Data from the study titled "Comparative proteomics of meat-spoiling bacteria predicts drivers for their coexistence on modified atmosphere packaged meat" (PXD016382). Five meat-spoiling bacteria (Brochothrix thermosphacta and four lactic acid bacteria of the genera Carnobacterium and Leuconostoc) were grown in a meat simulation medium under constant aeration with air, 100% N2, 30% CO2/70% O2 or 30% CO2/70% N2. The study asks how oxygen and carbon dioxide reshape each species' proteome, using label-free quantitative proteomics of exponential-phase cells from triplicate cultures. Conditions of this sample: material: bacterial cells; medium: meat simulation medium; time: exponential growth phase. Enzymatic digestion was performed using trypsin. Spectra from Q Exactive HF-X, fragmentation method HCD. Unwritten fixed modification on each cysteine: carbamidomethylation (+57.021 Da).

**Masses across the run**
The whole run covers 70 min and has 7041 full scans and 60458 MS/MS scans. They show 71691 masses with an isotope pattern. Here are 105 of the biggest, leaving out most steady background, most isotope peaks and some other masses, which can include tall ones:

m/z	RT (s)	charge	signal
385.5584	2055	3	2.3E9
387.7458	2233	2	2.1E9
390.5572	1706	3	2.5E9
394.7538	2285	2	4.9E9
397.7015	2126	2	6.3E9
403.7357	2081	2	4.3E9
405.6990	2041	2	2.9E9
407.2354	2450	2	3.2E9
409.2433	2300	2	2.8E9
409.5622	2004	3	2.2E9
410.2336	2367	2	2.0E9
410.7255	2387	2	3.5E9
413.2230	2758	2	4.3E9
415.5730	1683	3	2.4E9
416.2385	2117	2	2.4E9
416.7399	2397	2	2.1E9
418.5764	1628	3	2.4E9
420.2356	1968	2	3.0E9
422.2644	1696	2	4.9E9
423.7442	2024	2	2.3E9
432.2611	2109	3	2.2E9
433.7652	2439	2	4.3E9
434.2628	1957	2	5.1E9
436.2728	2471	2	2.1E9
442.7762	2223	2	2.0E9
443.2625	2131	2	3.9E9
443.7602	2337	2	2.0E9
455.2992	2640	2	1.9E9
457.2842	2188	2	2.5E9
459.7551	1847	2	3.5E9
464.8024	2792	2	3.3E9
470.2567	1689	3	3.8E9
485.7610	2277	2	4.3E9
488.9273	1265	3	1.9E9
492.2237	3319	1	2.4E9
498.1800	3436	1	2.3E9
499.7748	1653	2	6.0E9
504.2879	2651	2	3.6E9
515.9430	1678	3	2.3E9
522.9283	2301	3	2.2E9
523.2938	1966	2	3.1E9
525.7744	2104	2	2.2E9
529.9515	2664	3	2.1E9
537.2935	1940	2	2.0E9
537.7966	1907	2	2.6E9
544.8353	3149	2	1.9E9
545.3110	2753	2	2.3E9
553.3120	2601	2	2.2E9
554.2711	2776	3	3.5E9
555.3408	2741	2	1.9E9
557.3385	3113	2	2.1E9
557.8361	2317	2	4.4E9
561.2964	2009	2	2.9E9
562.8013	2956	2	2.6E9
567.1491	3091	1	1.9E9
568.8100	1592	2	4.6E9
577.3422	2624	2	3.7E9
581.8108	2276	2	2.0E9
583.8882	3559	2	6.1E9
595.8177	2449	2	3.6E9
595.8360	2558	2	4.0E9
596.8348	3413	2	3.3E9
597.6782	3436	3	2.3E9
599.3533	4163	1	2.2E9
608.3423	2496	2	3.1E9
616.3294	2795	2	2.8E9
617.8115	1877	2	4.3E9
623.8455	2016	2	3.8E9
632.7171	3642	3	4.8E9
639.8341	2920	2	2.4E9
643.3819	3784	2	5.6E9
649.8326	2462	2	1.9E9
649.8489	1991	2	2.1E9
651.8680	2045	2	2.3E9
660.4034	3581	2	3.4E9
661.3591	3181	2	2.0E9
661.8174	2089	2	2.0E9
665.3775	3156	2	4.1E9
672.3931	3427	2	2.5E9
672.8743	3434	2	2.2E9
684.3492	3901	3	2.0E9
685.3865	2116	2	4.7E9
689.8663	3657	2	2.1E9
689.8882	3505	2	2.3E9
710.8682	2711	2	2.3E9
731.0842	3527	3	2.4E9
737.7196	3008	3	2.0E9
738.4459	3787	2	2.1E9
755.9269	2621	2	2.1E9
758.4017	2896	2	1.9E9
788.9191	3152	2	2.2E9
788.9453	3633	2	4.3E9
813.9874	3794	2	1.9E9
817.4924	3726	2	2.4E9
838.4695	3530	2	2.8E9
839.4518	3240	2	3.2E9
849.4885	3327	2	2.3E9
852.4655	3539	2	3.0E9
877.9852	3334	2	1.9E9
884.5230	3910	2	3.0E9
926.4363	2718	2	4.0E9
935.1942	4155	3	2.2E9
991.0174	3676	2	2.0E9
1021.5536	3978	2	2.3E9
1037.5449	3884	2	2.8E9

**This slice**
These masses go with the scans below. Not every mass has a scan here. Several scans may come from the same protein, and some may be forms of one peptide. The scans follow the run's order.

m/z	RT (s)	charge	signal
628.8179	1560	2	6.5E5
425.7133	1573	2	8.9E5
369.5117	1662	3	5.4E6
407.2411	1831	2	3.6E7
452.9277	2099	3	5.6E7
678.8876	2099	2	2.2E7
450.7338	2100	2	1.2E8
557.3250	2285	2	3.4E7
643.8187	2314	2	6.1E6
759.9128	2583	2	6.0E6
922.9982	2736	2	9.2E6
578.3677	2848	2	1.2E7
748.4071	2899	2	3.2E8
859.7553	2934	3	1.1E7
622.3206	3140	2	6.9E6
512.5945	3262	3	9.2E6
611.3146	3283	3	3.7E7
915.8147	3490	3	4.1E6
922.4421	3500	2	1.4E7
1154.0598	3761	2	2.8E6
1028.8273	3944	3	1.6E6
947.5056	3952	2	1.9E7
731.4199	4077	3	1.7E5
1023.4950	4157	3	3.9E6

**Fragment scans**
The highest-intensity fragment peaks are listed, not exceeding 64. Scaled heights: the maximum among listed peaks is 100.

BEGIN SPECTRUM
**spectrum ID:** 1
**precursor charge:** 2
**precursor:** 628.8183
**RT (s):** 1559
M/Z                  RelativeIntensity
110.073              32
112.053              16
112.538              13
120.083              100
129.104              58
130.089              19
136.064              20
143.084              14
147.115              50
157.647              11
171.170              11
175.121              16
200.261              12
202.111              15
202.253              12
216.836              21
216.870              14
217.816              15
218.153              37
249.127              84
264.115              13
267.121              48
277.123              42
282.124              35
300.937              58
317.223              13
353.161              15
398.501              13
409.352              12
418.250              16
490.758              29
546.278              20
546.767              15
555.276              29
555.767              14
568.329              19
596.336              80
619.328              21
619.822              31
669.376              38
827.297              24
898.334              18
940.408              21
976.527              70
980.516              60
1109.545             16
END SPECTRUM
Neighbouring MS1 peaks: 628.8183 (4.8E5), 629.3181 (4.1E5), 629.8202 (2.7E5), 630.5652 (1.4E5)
Peptide candidates: unidentified

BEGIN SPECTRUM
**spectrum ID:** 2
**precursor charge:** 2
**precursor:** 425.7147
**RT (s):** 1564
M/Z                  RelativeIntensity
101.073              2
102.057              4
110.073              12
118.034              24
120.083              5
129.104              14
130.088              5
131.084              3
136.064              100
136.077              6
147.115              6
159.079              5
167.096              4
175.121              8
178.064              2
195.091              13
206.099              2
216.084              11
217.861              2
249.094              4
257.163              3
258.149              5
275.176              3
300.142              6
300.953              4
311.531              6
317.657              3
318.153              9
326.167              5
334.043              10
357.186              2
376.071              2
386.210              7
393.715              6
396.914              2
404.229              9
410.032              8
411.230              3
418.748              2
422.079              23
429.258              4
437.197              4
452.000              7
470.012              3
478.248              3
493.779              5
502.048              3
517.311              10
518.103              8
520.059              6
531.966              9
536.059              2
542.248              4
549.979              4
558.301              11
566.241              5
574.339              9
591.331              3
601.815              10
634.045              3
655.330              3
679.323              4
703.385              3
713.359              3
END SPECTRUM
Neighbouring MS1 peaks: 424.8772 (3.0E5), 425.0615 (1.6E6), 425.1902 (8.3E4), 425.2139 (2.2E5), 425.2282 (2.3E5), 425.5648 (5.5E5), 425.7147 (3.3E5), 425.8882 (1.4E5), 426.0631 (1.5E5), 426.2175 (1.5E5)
Peptide candidates: {"M(+15.99)EGLSAAR": "90%"}
Peak labels:
E immonium 102.06
y(1) 175.12
a(2) 249.09
precursor-CH4SO++ 393.72
y(4) 404.23
y(5) 517.31
y(6) 574.34
y(7) 703.39

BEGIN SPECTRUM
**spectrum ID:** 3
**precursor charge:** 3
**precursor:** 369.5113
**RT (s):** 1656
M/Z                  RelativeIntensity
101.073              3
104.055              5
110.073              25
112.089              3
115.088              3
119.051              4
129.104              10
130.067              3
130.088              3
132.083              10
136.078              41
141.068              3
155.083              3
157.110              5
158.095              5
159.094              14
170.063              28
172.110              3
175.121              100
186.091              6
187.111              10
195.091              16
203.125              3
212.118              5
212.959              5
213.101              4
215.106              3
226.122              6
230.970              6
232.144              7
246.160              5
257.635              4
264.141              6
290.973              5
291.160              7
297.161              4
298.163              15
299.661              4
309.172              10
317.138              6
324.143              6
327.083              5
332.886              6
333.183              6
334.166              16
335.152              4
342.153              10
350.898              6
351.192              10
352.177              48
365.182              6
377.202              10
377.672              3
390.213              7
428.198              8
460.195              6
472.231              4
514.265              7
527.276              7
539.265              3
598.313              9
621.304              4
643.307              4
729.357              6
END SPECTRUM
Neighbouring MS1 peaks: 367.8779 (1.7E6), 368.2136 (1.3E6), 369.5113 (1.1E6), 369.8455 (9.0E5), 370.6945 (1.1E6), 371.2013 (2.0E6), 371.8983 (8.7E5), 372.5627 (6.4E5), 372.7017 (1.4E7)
Peptide candidates: {"YDVMAHSQR": "99%"}
Peak labels:
Q immonium 101.07
M immonium 104.06
H immonium 110.07
R-NH3 immonium 112.09
Y immonium 136.08
y(1)-H2O 157.11
y(1)-NH3 158.10
y(1) 175.12
y(4)++ 264.14
y(5)++ 299.66
y(6)++ 365.18
y(3) 390.21
y(8)++ 472.23
y(4) 527.28
y(5) 598.31
y(6) 729.36

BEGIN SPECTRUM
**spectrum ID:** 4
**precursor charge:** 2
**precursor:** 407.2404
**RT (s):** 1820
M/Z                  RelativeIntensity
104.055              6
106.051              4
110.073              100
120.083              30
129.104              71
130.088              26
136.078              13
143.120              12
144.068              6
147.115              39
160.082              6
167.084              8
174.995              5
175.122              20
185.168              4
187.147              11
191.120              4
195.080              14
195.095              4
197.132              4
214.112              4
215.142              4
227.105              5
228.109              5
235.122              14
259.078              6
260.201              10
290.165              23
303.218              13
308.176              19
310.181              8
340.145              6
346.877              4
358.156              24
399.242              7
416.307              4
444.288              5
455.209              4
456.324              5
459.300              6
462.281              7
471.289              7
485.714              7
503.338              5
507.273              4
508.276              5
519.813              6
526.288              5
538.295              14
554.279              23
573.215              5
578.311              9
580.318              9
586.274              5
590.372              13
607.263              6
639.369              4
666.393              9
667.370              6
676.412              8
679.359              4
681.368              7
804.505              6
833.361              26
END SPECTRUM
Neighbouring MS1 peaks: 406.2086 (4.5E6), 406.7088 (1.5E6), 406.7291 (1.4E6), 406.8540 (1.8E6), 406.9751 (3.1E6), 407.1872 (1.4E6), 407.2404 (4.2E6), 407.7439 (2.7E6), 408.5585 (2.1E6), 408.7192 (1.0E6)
Peptide candidates: {"HGYPVLK": "99%"}
Peak labels:
H immonium 110.07
y(1)-H2O 129.10
y(1)-NH3 130.09
Y immonium 136.08
y(1) 147.12
b(4)++ 228.11
y(2) 260.20
b(3)-H2O 340.15
b(3) 358.16
b(4) 455.21
y(4) 456.32
a(5) 526.29
b(5) 554.28
a(6) 639.37
b(6) 667.37
y(6) 676.41

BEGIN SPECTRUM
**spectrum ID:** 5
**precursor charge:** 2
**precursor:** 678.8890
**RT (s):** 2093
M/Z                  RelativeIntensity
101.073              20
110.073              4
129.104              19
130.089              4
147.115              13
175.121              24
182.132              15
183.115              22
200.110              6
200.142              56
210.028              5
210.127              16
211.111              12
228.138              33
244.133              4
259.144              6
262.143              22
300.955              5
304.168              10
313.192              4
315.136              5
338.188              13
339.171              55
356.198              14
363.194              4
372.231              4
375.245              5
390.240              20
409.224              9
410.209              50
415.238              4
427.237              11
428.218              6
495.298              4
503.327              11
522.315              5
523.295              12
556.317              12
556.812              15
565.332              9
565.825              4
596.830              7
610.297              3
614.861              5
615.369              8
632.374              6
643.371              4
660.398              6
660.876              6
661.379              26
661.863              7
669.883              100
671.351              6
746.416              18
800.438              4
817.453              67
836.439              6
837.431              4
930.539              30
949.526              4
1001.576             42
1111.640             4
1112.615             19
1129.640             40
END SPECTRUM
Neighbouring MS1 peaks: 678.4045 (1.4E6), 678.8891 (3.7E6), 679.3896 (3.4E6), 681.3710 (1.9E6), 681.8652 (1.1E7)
Peptide candidates: {"QVQAIANEIKDK": "99%"}
Peak labels:
a(1) 101.07
y(1)-H2O 129.10
y(1)-NH3 130.09
y(1) 147.12
a(2) 200.14
b(2)-H2O 210.13
b(2)-NH3 211.11
b(2) 228.14
y(2)-H2O 244.13
y(2) 262.14
internal QAI 313.19
internal ANE 315.14
b(3)-H2O 338.19
b(3)-NH3 339.17
b(3) 356.20
y(3)-H2O 372.23
y(3) 390.24
b(4)-NH3 410.21
b(4) 427.24
internal IANE 428.22
y(4) 503.33
b(5)-H2O 522.32
b(5)-NH3 523.30
y(10)-H2O++ 556.32
y(10)-NH3++ 556.81
b(11)-H2O++ 596.83
y(11)++ 614.86
y(5) 632.37
precursor-H2O++ 669.88
y(6) 746.42
y(7) 817.45
b(8)-H2O 836.44
y(8) 930.54
b(9)-H2O 949.53
y(9) 1001.58
y(10)-NH3 1112.62
y(10) 1129.64

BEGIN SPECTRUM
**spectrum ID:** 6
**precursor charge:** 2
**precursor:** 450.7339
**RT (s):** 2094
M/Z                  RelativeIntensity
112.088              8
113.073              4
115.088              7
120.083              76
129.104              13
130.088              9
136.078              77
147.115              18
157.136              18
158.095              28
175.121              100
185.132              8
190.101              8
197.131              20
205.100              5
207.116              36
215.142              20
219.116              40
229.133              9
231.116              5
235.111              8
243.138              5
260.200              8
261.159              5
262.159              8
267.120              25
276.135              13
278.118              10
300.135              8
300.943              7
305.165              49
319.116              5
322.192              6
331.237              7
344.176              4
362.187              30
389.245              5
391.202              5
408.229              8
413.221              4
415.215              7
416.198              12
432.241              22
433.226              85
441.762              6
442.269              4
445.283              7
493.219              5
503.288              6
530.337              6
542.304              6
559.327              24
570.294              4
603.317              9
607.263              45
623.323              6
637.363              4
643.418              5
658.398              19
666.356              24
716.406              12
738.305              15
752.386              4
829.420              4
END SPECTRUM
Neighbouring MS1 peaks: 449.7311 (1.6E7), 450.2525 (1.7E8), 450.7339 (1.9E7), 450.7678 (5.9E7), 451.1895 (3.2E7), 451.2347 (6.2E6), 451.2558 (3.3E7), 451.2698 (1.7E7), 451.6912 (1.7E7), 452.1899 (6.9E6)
Peptide candidates: {"AYYNLEK": "75%"}
Peak labels:
y(1)-H2O 129.10
y(1)-NH3 130.09
Y immonium 136.08
y(1) 147.12
a(2) 207.12
b(2) 235.11
y(3) 389.25
y(6)++ 415.22
y(4) 503.29
y(5) 666.36
y(6) 829.42

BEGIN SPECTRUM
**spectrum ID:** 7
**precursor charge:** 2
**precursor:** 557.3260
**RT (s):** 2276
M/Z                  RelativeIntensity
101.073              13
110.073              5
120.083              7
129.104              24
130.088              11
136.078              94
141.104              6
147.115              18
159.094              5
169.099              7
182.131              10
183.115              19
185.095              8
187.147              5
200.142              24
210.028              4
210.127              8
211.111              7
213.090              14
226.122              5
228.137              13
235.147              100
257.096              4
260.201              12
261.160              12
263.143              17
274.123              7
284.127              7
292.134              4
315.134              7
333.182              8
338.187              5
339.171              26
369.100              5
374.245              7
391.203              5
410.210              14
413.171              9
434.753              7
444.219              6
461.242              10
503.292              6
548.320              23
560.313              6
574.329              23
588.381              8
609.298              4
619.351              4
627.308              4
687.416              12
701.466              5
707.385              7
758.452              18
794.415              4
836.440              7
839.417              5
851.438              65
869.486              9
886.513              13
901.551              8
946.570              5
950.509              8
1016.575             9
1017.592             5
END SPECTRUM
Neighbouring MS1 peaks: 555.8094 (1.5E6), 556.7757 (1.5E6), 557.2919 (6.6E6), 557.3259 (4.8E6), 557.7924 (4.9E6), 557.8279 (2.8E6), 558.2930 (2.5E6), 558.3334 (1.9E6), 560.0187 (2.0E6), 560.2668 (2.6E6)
Relative to scan 5, this peptide measures about 243.13 Da lighter. Shared peaks include that scan's b(2) and y(1). Shifted by that mass: that scan's y(4) to 260.20 (y(2) here), y(6) to 503.29 (y(4) here), y(7) to 574.33 (y(5) here), y(8) to 687.42 (y(6) here), y(9) to 758.45 (y(7) here).
Peptide candidates: {"QVQAIANEIK": "99%"}
Peak labels:
a(1) 101.07
y(1)-H2O 129.10
y(1)-NH3 130.09
y(1) 147.12
a(2) 200.14
b(2)-H2O 210.13
b(2)-NH3 211.11
b(2) 228.14
y(2) 260.20
internal ANE 315.13
b(3)-H2O 338.19
b(3)-NH3 339.17
b(4)-NH3 410.21
y(8)-H2O++ 434.75
y(4) 503.29
precursor-H2O++ 548.32
y(5) 574.33
y(6) 687.42
y(7) 758.45
b(8)-H2O 836.44
y(8)-NH3 869.49
y(8) 886.51
b(9)-NH3 950.51
Probably co-isolated: YVGSFVQADK (2+), giving b(2) 263.14, y(3) 333.18, y(4) 461.24, y(5) 560.31, y(6) 707.39, y(7) 794.42, y(8) 851.44

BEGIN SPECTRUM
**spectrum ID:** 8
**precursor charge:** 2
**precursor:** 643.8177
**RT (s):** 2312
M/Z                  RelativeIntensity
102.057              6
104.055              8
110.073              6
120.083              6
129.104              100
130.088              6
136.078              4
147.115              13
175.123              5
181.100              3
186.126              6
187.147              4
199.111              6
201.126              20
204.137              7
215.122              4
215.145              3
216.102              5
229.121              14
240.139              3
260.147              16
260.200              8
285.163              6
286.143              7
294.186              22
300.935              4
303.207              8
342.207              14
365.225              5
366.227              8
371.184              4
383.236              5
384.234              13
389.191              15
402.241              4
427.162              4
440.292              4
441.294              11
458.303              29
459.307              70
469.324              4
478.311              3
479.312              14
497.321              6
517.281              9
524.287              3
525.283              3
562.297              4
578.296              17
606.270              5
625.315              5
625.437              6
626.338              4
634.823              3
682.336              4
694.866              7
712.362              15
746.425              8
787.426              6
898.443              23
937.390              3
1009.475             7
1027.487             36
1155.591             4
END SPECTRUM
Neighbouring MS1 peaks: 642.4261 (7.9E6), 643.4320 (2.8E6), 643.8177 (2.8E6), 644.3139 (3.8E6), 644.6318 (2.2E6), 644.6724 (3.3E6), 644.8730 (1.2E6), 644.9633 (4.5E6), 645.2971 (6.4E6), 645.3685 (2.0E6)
Peptide candidates: {"MKEWSTTEFK": "99%"}
Peak labels:
E immonium 102.06
M immonium 104.06
F immonium 120.08
y(1)-H2O 129.10
y(1)-NH3 130.09
y(1) 147.12
b(2) 260.15
y(2) 294.19
b(3)-H2O 371.18
b(3) 389.19
y(9)++ 578.30
y(6) 712.36
y(7) 898.44
y(8)-H2O 1009.48
y(8) 1027.49
y(9) 1155.59

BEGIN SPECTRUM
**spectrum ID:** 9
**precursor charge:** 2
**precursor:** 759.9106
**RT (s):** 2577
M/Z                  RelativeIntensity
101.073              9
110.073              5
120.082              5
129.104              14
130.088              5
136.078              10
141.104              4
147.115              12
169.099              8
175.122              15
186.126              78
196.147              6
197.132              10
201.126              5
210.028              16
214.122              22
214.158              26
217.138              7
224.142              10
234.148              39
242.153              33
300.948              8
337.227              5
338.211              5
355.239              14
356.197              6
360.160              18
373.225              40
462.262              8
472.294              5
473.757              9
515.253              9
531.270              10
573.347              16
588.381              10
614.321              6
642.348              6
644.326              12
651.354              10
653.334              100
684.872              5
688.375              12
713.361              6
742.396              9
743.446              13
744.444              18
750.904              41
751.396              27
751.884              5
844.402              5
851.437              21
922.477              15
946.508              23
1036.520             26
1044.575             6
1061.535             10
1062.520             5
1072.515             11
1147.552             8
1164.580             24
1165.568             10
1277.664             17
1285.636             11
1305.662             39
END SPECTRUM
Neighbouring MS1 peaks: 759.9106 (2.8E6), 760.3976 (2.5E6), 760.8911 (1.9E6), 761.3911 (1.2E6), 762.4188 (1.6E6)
Peptide candidates: {"QLIQNAYDTVPTR": "99%"}
Peak labels:
a(1) 101.07
Y immonium 136.08
y(1) 175.12
a(2) 214.16
b(2)-H2O 224.14
b(2) 242.15
b(3)-H2O 337.23
b(3)-NH3 338.21
b(3) 355.24
y(3)-NH3 356.20
y(3) 373.23
y(4) 472.29
y(5) 573.35
b(6)-NH3 651.35
y(6) 688.38
precursor-H2O++ 750.90
precursor-NH3++ 751.40
y(7) 851.44
y(8) 922.48
y(9) 1036.52
y(10)-NH3 1147.55
y(10) 1164.58
y(11) 1277.66

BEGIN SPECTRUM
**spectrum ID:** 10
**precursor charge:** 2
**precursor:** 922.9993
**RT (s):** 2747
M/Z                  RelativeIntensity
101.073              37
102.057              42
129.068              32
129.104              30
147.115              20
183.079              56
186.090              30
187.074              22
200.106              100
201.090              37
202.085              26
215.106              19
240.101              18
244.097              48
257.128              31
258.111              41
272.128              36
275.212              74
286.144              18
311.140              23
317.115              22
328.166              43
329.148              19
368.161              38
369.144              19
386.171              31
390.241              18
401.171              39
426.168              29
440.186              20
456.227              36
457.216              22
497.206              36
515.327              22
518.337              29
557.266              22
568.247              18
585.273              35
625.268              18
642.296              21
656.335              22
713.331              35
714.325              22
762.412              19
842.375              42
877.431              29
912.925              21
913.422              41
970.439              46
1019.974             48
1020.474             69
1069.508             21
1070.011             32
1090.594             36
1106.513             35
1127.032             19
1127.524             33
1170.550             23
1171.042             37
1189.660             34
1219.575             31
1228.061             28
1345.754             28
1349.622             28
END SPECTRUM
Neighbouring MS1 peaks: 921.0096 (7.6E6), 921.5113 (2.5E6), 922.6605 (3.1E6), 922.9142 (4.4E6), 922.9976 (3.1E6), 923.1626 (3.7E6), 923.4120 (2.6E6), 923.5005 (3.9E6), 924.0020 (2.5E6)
Peptide candidates: {"DGVEVGVVTTGTQSPTLGK": "90%"}
Peak labels:
Q immonium 101.07
E immonium 102.06
y(1)-H2O 129.10
y(1) 147.12
b(3) 272.13
b(4) 401.17
y(5) 515.33
b(6) 557.27
b(7) 656.34
y(11) 1090.59
y(12) 1189.66
y(14) 1345.75

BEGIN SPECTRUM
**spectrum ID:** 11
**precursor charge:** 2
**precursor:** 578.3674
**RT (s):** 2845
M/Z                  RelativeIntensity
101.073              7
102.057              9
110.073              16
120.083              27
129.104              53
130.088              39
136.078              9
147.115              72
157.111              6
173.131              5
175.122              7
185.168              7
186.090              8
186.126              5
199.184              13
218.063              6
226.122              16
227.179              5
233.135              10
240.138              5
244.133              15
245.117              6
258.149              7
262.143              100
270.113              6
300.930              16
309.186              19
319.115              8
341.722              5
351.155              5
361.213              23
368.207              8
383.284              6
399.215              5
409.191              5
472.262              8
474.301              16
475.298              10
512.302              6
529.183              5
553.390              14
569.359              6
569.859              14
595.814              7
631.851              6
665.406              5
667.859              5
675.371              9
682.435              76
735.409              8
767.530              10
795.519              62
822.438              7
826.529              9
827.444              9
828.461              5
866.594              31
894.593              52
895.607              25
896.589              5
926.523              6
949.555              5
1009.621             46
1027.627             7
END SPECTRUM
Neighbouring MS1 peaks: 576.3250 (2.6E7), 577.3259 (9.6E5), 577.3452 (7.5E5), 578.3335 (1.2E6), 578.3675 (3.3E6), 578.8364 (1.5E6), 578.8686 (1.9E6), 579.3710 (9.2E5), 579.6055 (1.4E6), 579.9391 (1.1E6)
Peptide candidates: {"RIIGLELVDK": "99%"}
Peak labels:
E immonium 102.06
y(1)-H2O 129.10
y(1)-NH3 130.09
y(1) 147.12
internal II-CO 199.18
internal II 227.18
y(2)-H2O 244.13
y(2)-NH3 245.12
y(2) 262.14
b(6)++ 341.72
y(3) 361.21
b(3) 383.28
y(4) 474.30
b(5) 553.39
precursor-H2O++ 569.36
precursor-NH3++ 569.86
b(6)-NH3 665.41
b(6) 682.44
a(7) 767.53
b(7) 795.52
a(8) 866.59
b(8) 894.59
b(9) 1009.62

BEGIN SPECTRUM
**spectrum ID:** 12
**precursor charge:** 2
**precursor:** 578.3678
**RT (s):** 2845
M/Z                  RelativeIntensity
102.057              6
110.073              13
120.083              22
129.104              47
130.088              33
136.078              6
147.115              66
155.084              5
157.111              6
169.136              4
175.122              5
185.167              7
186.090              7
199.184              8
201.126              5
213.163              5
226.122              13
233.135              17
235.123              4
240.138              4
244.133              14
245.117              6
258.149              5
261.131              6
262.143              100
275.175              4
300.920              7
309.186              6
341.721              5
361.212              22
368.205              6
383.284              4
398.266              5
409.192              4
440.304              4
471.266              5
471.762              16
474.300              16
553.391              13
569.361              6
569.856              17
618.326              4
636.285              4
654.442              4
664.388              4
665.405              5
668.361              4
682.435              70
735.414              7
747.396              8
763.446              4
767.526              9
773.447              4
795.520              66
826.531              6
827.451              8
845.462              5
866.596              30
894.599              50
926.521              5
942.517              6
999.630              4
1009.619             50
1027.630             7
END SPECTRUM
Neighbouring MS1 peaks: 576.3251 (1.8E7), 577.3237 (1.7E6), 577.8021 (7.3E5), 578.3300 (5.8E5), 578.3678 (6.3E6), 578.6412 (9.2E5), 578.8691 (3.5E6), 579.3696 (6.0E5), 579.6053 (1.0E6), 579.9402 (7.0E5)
Same precursor as scan 11 and at about the same time. Recurring here: scan 11's b(6), b(6)++, b(7), b(9), y(1), y(2), y(3) and y(4).
Peptide candidates: {"RIIGLELVDK": "99%"}
Peak labels:
E immonium 102.06
y(1)-H2O 129.10
y(1)-NH3 130.09
y(1) 147.12
internal LV-CO 185.17
internal LV 213.16
y(2)-H2O 244.13
y(2)-NH3 245.12
y(2) 262.14
b(6)++ 341.72
y(3) 361.21
b(3) 383.28
b(7)++ 398.27
b(4) 440.30
y(4) 474.30
b(5) 553.39
precursor-H2O++ 569.36
precursor-NH3++ 569.86
a(6) 654.44
b(6)-NH3 665.41
b(6) 682.44
a(7) 767.53
y(7) 773.45
b(7) 795.52
y(9) 999.63
b(9) 1009.62

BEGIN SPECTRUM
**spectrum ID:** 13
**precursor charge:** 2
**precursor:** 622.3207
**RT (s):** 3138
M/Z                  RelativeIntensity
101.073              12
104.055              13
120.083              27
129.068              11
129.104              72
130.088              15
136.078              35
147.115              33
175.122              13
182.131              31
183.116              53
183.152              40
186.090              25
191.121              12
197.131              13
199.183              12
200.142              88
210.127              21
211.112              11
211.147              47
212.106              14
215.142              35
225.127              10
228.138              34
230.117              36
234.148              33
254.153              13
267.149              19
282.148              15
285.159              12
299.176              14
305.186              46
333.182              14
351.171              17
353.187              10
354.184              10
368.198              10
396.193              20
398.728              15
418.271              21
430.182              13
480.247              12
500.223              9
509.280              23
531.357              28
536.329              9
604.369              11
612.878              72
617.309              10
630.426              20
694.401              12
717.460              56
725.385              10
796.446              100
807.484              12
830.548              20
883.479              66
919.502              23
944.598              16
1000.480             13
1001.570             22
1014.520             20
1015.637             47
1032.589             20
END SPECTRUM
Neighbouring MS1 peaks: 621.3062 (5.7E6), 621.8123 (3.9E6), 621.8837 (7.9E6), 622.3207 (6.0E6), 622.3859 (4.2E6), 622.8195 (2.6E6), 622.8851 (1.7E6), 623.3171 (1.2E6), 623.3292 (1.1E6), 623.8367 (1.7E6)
Peptide candidates: {"AGTMSPYTFLR": "99%"}
Peak labels:
a(2) 101.07
M immonium 104.06
F immonium 120.08
b(2) 129.07
Y immonium 136.08
y(1) 175.12
b(3)-H2O 212.11
b(3) 230.12
y(6)++ 398.73
b(5)-H2O 430.18
y(4) 536.33
y(6) 796.45
y(7) 883.48
y(8) 1014.52

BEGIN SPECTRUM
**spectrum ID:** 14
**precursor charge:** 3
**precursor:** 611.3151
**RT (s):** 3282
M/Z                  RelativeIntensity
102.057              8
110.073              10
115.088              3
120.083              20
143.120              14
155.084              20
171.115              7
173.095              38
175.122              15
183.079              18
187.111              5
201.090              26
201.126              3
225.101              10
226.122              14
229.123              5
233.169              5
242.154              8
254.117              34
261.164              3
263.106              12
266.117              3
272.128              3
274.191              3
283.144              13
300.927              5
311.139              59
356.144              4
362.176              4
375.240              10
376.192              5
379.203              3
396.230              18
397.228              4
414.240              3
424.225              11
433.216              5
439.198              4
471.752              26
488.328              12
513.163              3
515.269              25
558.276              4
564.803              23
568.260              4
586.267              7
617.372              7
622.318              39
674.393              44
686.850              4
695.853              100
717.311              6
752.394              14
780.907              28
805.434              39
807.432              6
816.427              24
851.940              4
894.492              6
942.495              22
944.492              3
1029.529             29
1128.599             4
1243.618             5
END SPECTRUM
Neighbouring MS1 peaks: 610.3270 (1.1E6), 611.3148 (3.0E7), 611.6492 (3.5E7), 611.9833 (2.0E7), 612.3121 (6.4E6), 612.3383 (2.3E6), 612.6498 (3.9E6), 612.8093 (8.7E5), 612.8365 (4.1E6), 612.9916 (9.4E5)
Peptide candidates: {"EAAGLFDVSHMGEITVR": "99%"}
Peak labels:
a(1) 102.06
H immonium 110.07
F immonium 120.08
internal GL-CO 143.12
internal GL 171.12
a(2) 173.10
y(1) 175.12
b(2)-H2O 183.08
internal VS 187.11
b(2) 201.09
internal TV 201.13
internal SH 225.10
internal LF-CO 233.17
internal AGL 242.15
b(3)-H2O 254.12
internal LF 261.16
internal FD 263.11
b(3) 272.13
y(2) 274.19
b(4)-H2O 311.14
internal SHM 356.14
internal FDV 362.18
y(3) 375.24
internal LFD 376.19
b(5)-H2O 424.23
internal GLFD 433.22
internal DVSH 439.20
y(8)++ 471.75
y(4) 488.33
y(9)++ 515.27
y(10)++ 564.80
y(5) 617.37
y(11)++ 622.32
y(6) 674.39
y(12)-H2O++ 686.85
y(12)++ 695.85
y(13)++ 752.39
y(14)++ 780.91
y(7) 805.43
y(15)++ 816.43
y(16)++ 851.94
y(8) 942.50
y(9) 1029.53
y(10) 1128.60
y(11) 1243.62

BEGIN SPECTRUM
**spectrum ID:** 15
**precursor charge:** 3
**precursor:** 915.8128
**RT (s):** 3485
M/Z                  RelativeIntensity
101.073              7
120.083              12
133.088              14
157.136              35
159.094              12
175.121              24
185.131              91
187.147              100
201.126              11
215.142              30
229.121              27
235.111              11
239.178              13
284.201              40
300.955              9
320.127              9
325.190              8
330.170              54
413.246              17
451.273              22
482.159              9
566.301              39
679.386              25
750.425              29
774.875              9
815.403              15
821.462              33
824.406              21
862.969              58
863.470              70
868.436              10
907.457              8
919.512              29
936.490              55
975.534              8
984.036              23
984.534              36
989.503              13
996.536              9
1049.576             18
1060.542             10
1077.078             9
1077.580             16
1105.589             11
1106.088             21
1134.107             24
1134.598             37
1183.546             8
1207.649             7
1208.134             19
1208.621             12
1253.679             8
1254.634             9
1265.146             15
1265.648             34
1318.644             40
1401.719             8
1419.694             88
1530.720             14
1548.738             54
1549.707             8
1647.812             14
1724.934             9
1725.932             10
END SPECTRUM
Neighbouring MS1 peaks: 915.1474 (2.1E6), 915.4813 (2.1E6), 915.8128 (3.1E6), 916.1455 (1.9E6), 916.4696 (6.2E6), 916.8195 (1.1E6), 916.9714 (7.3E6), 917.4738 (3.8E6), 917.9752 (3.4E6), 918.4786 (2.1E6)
Peptide candidates: {"TIDFGGWELPVQFSGIKEEHQAVR as its M+2 isotope": "90%"}
Peak labels:
Q immonium 101.07
F immonium 120.08
W immonium 159.09
y(1) 175.12
a(2) 187.15
b(2) 215.14
internal DFG 320.13
internal PVQ 325.19
b(3) 330.17
y(15)++ 862.97
y(15)++ iso1 863.47
y(7) 868.44
y(16)++ 919.51
y(17)++ 984.04
y(17)++ iso1 984.53
y(8) 996.54
y(18)++ 1077.08
y(18)++ iso1 1077.58
y(19)++ 1105.59
y(19)++ iso1 1106.09
y(20)++ 1134.11
y(11) 1253.68
y(22)++ 1265.15
y(22)++ iso1 1265.65
y(15) 1724.93
y(15) iso1 1725.93

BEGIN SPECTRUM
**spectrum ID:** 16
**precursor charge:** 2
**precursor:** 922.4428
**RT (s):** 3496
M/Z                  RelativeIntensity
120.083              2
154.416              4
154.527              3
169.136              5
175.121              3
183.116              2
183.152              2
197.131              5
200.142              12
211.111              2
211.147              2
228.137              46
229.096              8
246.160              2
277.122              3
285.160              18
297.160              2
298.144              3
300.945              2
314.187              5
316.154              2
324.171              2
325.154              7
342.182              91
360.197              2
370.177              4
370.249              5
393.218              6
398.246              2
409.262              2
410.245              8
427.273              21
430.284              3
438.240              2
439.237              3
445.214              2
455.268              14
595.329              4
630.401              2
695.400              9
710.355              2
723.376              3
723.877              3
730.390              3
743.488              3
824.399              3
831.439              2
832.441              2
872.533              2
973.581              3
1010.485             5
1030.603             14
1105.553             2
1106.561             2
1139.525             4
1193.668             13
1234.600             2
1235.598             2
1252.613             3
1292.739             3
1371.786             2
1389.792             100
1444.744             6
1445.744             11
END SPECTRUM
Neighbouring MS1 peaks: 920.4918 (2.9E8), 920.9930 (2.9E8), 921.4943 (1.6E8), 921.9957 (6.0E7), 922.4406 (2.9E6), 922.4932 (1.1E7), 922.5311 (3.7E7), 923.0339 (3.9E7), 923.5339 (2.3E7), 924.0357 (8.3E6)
Peptide candidates: {"ESVFELEWNN(+0.98)GVTYR": "90%"}
Peak labels:
F immonium 120.08
y(1) 175.12
b(3)-H2O 298.14
b(3) 316.15
y(3) 439.24
b(4)-H2O 445.21
y(5) 595.33
y(6) 710.36
y(7) 824.40
y(8) 1010.49
y(9) 1139.53
y(10)-H2O 1234.60
y(10)-NH3 1235.60
y(10) 1252.61

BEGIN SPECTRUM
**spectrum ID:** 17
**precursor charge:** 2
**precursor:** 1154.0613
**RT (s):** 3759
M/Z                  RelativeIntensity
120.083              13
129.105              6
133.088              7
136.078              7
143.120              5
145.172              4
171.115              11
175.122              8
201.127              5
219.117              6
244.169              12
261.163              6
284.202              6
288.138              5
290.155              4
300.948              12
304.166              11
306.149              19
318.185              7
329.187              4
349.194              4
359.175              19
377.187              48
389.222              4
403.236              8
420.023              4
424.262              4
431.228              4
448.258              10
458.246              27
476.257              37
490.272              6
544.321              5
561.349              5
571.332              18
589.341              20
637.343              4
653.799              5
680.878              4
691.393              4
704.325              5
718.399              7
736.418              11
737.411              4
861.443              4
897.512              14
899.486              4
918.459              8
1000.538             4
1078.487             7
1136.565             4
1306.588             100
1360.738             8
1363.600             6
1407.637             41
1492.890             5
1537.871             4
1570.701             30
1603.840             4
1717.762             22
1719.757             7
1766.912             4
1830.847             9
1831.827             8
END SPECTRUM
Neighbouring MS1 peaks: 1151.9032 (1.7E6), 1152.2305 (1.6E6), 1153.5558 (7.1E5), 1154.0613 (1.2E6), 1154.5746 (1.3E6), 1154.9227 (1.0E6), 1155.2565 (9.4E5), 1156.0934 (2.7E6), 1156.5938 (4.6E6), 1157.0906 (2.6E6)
Peptide candidates: {"SAFAVLFYTPMCGGCQLVER as its M+1 isotope": "99%"}
Peak labels:
F immonium 120.08
Y immonium 136.08
internal AV-CO 143.12
internal AV 171.12
y(1) 175.12
internal AF 219.12
internal LF 261.16
internal AVL 284.20
b(3)-H2O 288.14
internal AFA 290.16
y(2) 304.17
b(3) 306.15
internal FAV 318.19
a(4) 349.19
b(4)-H2O 359.18
b(4) 377.19
internal AFAV 389.22
y(3) 403.24
a(5) 448.26
b(5)-H2O 458.25
b(5) 476.26
a(6) 561.35
b(6)-H2O 571.33
b(6) 589.34
y(11)++ 653.80
y(12)++ 704.33
b(7)-H2O 718.40
b(7) 736.42
y(7) 861.44
b(8) 899.49
y(8) 918.46
b(9) 1000.54
y(9) 1078.49
y(11) 1306.59
y(12) 1407.64
y(13) 1570.70
y(14) 1717.76
y(15) 1830.85

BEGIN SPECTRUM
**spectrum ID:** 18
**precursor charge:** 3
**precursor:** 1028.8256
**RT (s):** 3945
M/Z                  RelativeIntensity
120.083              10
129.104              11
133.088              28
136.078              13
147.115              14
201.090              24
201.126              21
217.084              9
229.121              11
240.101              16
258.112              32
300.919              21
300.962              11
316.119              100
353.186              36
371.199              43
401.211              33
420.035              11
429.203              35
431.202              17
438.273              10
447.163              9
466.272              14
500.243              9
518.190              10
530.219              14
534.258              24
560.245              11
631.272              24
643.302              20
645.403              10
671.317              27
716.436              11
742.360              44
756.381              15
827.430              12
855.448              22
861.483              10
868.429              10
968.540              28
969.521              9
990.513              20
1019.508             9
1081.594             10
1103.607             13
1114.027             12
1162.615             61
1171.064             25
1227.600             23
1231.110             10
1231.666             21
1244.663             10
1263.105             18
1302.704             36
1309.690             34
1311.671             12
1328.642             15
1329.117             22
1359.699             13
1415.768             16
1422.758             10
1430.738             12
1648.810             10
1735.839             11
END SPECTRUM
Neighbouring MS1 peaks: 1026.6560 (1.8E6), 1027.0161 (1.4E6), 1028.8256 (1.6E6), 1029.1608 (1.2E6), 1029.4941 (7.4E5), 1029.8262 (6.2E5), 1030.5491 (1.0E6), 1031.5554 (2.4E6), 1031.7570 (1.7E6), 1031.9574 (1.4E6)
Peptide candidates: {"AEDIMALDM(+15.99)TELSSMADYILIAHGNSEK": "99%"}
Peak labels:
y(1)-H2O 129.10
Y immonium 136.08
y(1) 147.12
b(2) 201.09
b(3) 316.12
b(4) 429.20
internal DIMA 431.20
y(5) 534.26
b(5) 560.25
b(6) 631.27
y(6) 671.32
y(7) 742.36
y(8) 855.45
y(16)++ 868.43
y(9) 968.54
y(10) 1081.59
y(21)++ 1171.06
y(22)++ 1227.60
y(23)-CH4SO++ 1231.11
y(11) 1244.66
y(23)++ 1263.11
y(24)++ 1328.64
y(12) 1359.70
y(13) 1430.74
y(15) 1648.81
y(16) 1735.84

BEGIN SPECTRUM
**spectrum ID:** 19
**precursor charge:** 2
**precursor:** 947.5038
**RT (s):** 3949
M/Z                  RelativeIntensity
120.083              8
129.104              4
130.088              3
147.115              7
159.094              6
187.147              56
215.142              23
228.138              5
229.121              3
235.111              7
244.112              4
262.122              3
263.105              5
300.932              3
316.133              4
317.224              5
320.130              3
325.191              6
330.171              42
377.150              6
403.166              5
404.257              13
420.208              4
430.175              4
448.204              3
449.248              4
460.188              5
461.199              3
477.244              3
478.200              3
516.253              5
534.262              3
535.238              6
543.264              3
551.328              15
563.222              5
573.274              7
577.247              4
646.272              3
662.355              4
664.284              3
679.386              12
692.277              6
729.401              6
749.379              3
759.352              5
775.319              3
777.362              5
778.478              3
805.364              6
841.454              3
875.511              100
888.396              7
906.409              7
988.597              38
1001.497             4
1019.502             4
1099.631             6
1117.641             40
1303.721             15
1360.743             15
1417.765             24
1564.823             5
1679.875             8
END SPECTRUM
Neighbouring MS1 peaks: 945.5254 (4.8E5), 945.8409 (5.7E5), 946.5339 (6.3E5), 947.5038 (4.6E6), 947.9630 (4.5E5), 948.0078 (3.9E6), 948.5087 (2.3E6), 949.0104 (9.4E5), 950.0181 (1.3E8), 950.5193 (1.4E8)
Peptide candidates: {"TIDFGGWELPVQFSGIK": "99%"}
Peak labels:
F immonium 120.08
y(1)-H2O 129.10
y(1)-NH3 130.09
y(1) 147.12
W immonium 159.09
a(2) 187.15
b(2) 215.14
internal VQ 228.14
internal ID 229.12
internal FS 235.11
internal GW 244.11
internal FGG 262.12
internal DF 263.11
internal WE 316.13
y(3) 317.22
internal DFG 320.13
internal PVQ 325.19
b(3) 330.17
internal DFGG 377.15
y(4) 404.26
internal GGWE 430.18
internal FGGW 448.20
a(4) 449.25
b(4) 477.24
b(5)-H2O 516.25
b(5) 534.26
y(5) 551.33
b(6)-H2O 573.27
y(6)-NH3 662.36
y(6) 679.39
b(7)-H2O 759.35
b(7) 777.36
y(8) 875.51
b(8)-H2O 888.40
b(8) 906.41
y(9) 988.60
b(9)-H2O 1001.50
b(9) 1019.50
y(10)-H2O 1099.63
y(10) 1117.64
y(11) 1303.72
y(12) 1360.74
y(13) 1417.77
y(14) 1564.82
y(15) 1679.88

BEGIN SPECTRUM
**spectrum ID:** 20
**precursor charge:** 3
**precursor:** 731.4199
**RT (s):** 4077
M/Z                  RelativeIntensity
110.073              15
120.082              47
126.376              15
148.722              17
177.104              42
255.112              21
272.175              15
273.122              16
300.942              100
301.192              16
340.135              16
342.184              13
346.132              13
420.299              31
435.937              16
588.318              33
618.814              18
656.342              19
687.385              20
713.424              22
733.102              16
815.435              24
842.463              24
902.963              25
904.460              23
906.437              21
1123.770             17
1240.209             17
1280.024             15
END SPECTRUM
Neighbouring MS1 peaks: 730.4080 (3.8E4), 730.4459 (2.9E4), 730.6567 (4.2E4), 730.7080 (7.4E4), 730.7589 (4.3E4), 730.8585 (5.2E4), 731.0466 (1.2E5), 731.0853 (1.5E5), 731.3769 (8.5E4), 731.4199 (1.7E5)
Peptide candidates: no reliable match

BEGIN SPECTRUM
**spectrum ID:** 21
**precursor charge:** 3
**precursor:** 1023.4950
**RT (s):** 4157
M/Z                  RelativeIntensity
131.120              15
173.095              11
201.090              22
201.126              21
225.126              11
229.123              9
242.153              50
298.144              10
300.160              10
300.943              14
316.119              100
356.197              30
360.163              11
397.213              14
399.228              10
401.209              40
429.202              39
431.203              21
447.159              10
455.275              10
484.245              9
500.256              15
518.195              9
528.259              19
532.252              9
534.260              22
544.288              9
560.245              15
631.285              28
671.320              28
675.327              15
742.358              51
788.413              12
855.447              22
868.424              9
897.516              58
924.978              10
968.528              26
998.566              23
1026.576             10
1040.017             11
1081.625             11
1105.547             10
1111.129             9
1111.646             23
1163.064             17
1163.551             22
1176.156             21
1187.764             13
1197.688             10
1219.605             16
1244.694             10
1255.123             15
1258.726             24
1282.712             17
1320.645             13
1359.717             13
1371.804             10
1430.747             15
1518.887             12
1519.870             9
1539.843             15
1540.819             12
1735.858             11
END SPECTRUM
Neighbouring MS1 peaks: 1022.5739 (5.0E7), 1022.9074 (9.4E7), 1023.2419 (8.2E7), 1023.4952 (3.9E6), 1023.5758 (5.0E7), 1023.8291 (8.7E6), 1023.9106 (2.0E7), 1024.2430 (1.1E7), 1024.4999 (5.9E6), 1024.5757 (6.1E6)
Against scan 18, this peptide measures about 15.99 Da lighter. Recurring here: that scan's y(6), y(7), y(8), y(9), y(12), y(13), y(16) and y(16)++. Shifted by that mass, divided by the ion's charge: scan 18's y(21)++ to 1163.06, y(22)++ to 1219.61, y(23)++ to 1255.12, y(24)++ to 1320.65.
Peptide candidates: {"AEDIMALDMTELSSMADYILIAHGNSEK": "99%"}
Peak labels:
a(2) 173.10
b(2) 201.09
internal LS 201.13
internal DI 229.12
internal ALD 300.16
b(3) 316.12
internal DIM 360.16
a(4) 401.21
b(4) 429.20
internal DIMA 431.20
a(5) 532.25
y(5) 534.26
b(5) 560.25
b(6) 631.29
y(6) 671.32
y(7) 742.36
y(8) 855.45
y(16)++ 868.42
y(17)++ 924.98
y(9) 968.53
y(19)++ 1040.02
y(10) 1081.63
y(20)++ 1105.55
y(21)++ 1163.06
y(22)++ 1219.61
y(11) 1244.69
y(23)++ 1255.12
y(24)++ 1320.65
y(12) 1359.72
y(13) 1430.75
y(16) 1735.86

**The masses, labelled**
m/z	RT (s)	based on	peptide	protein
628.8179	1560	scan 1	unlabelled	-
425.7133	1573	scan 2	M(+15.99)EGLSAAR	rsfS
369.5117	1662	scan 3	YDVMAHSQR	DUF1722 domain-containing protein (A0A1D2LNU4)
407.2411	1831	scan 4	HGYPVLK	gcvT
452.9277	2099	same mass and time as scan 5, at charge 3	QVQAIANEIKDK	rsfS
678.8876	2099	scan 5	QVQAIANEIKDK	rsfS
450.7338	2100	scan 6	AYYNLEK (uncertain)	rsfS, if the peptide is right
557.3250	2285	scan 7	QVQAIANEIK	rsfS
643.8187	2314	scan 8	MKEWSTTEFK	Putative Thioredoxin domain-containing protein (A0A2X0QWT0)
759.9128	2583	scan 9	QLIQNAYDTVPTR	DUF1722 domain-containing protein (A0A1D2LNU4)
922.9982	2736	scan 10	DGVEVGVVTTGTQSPTLGK	gcvT
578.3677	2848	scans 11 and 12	RIIGLELVDK	gcvT
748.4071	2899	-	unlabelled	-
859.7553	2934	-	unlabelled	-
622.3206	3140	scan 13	AGTMSPYTFLR	glyQ
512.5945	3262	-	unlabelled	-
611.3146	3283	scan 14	EAAGLFDVSHMGEITVR	gcvT
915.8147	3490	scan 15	TIDFGGWELPVQFSGIKEEHQAVR as its M+2 isotope	gcvT
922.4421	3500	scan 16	ESVFELEWNN(+0.98)GVTYR	glyQ
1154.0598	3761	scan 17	SAFAVLFYTPMCGGCQLVER as its M+1 isotope	Putative Thioredoxin domain-containing protein (A0A2X0QWT0)
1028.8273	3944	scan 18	AEDIMALDM(+15.99)TELSSMADYILIAHGNSEK	rsfS
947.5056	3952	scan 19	TIDFGGWELPVQFSGIK	gcvT
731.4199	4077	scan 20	unlabelled	-
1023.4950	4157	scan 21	AEDIMALDMTELSSMADYILIAHGNSEK	rsfS

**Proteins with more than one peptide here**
- Scans 2, 5, 7, 18 and 21: 4 peptides of Ribosomal silencing factor RsfS (rsfS, A0A2X0QDF1). These scans cover residues 20-59 and 70-77 of its 118 residues. Scan 6 may belong here too.
- Scans 3 and 9: 2 peptides of DUF1722 domain-containing protein (CNY62_05120, A0A1D2LNU4). These scans cover residues 16-24 and 48-60 of its 130 residues.
- Scans 4, 10, 11, 12, 14, 15 and 19: 6 peptides of Aminomethyltransferase (gcvT, A0A2X0S375). These scans cover residues 20-60, 284-293 and 298-323 of its 363 residues.
- Scans 8 and 17: 2 peptides of Putative Thioredoxin domain-containing protein (BTBSAS_10073, A0A2X0QWT0). These scans cover residues 1-10 and 17-36 of its 103 residues.
- Scans 13 and 16: 2 peptides of Glycine--tRNA ligase alpha subunit (glyQ, A0A1D2K7X4). These scans cover residues 31-41 and 172-186 of its 291 residues.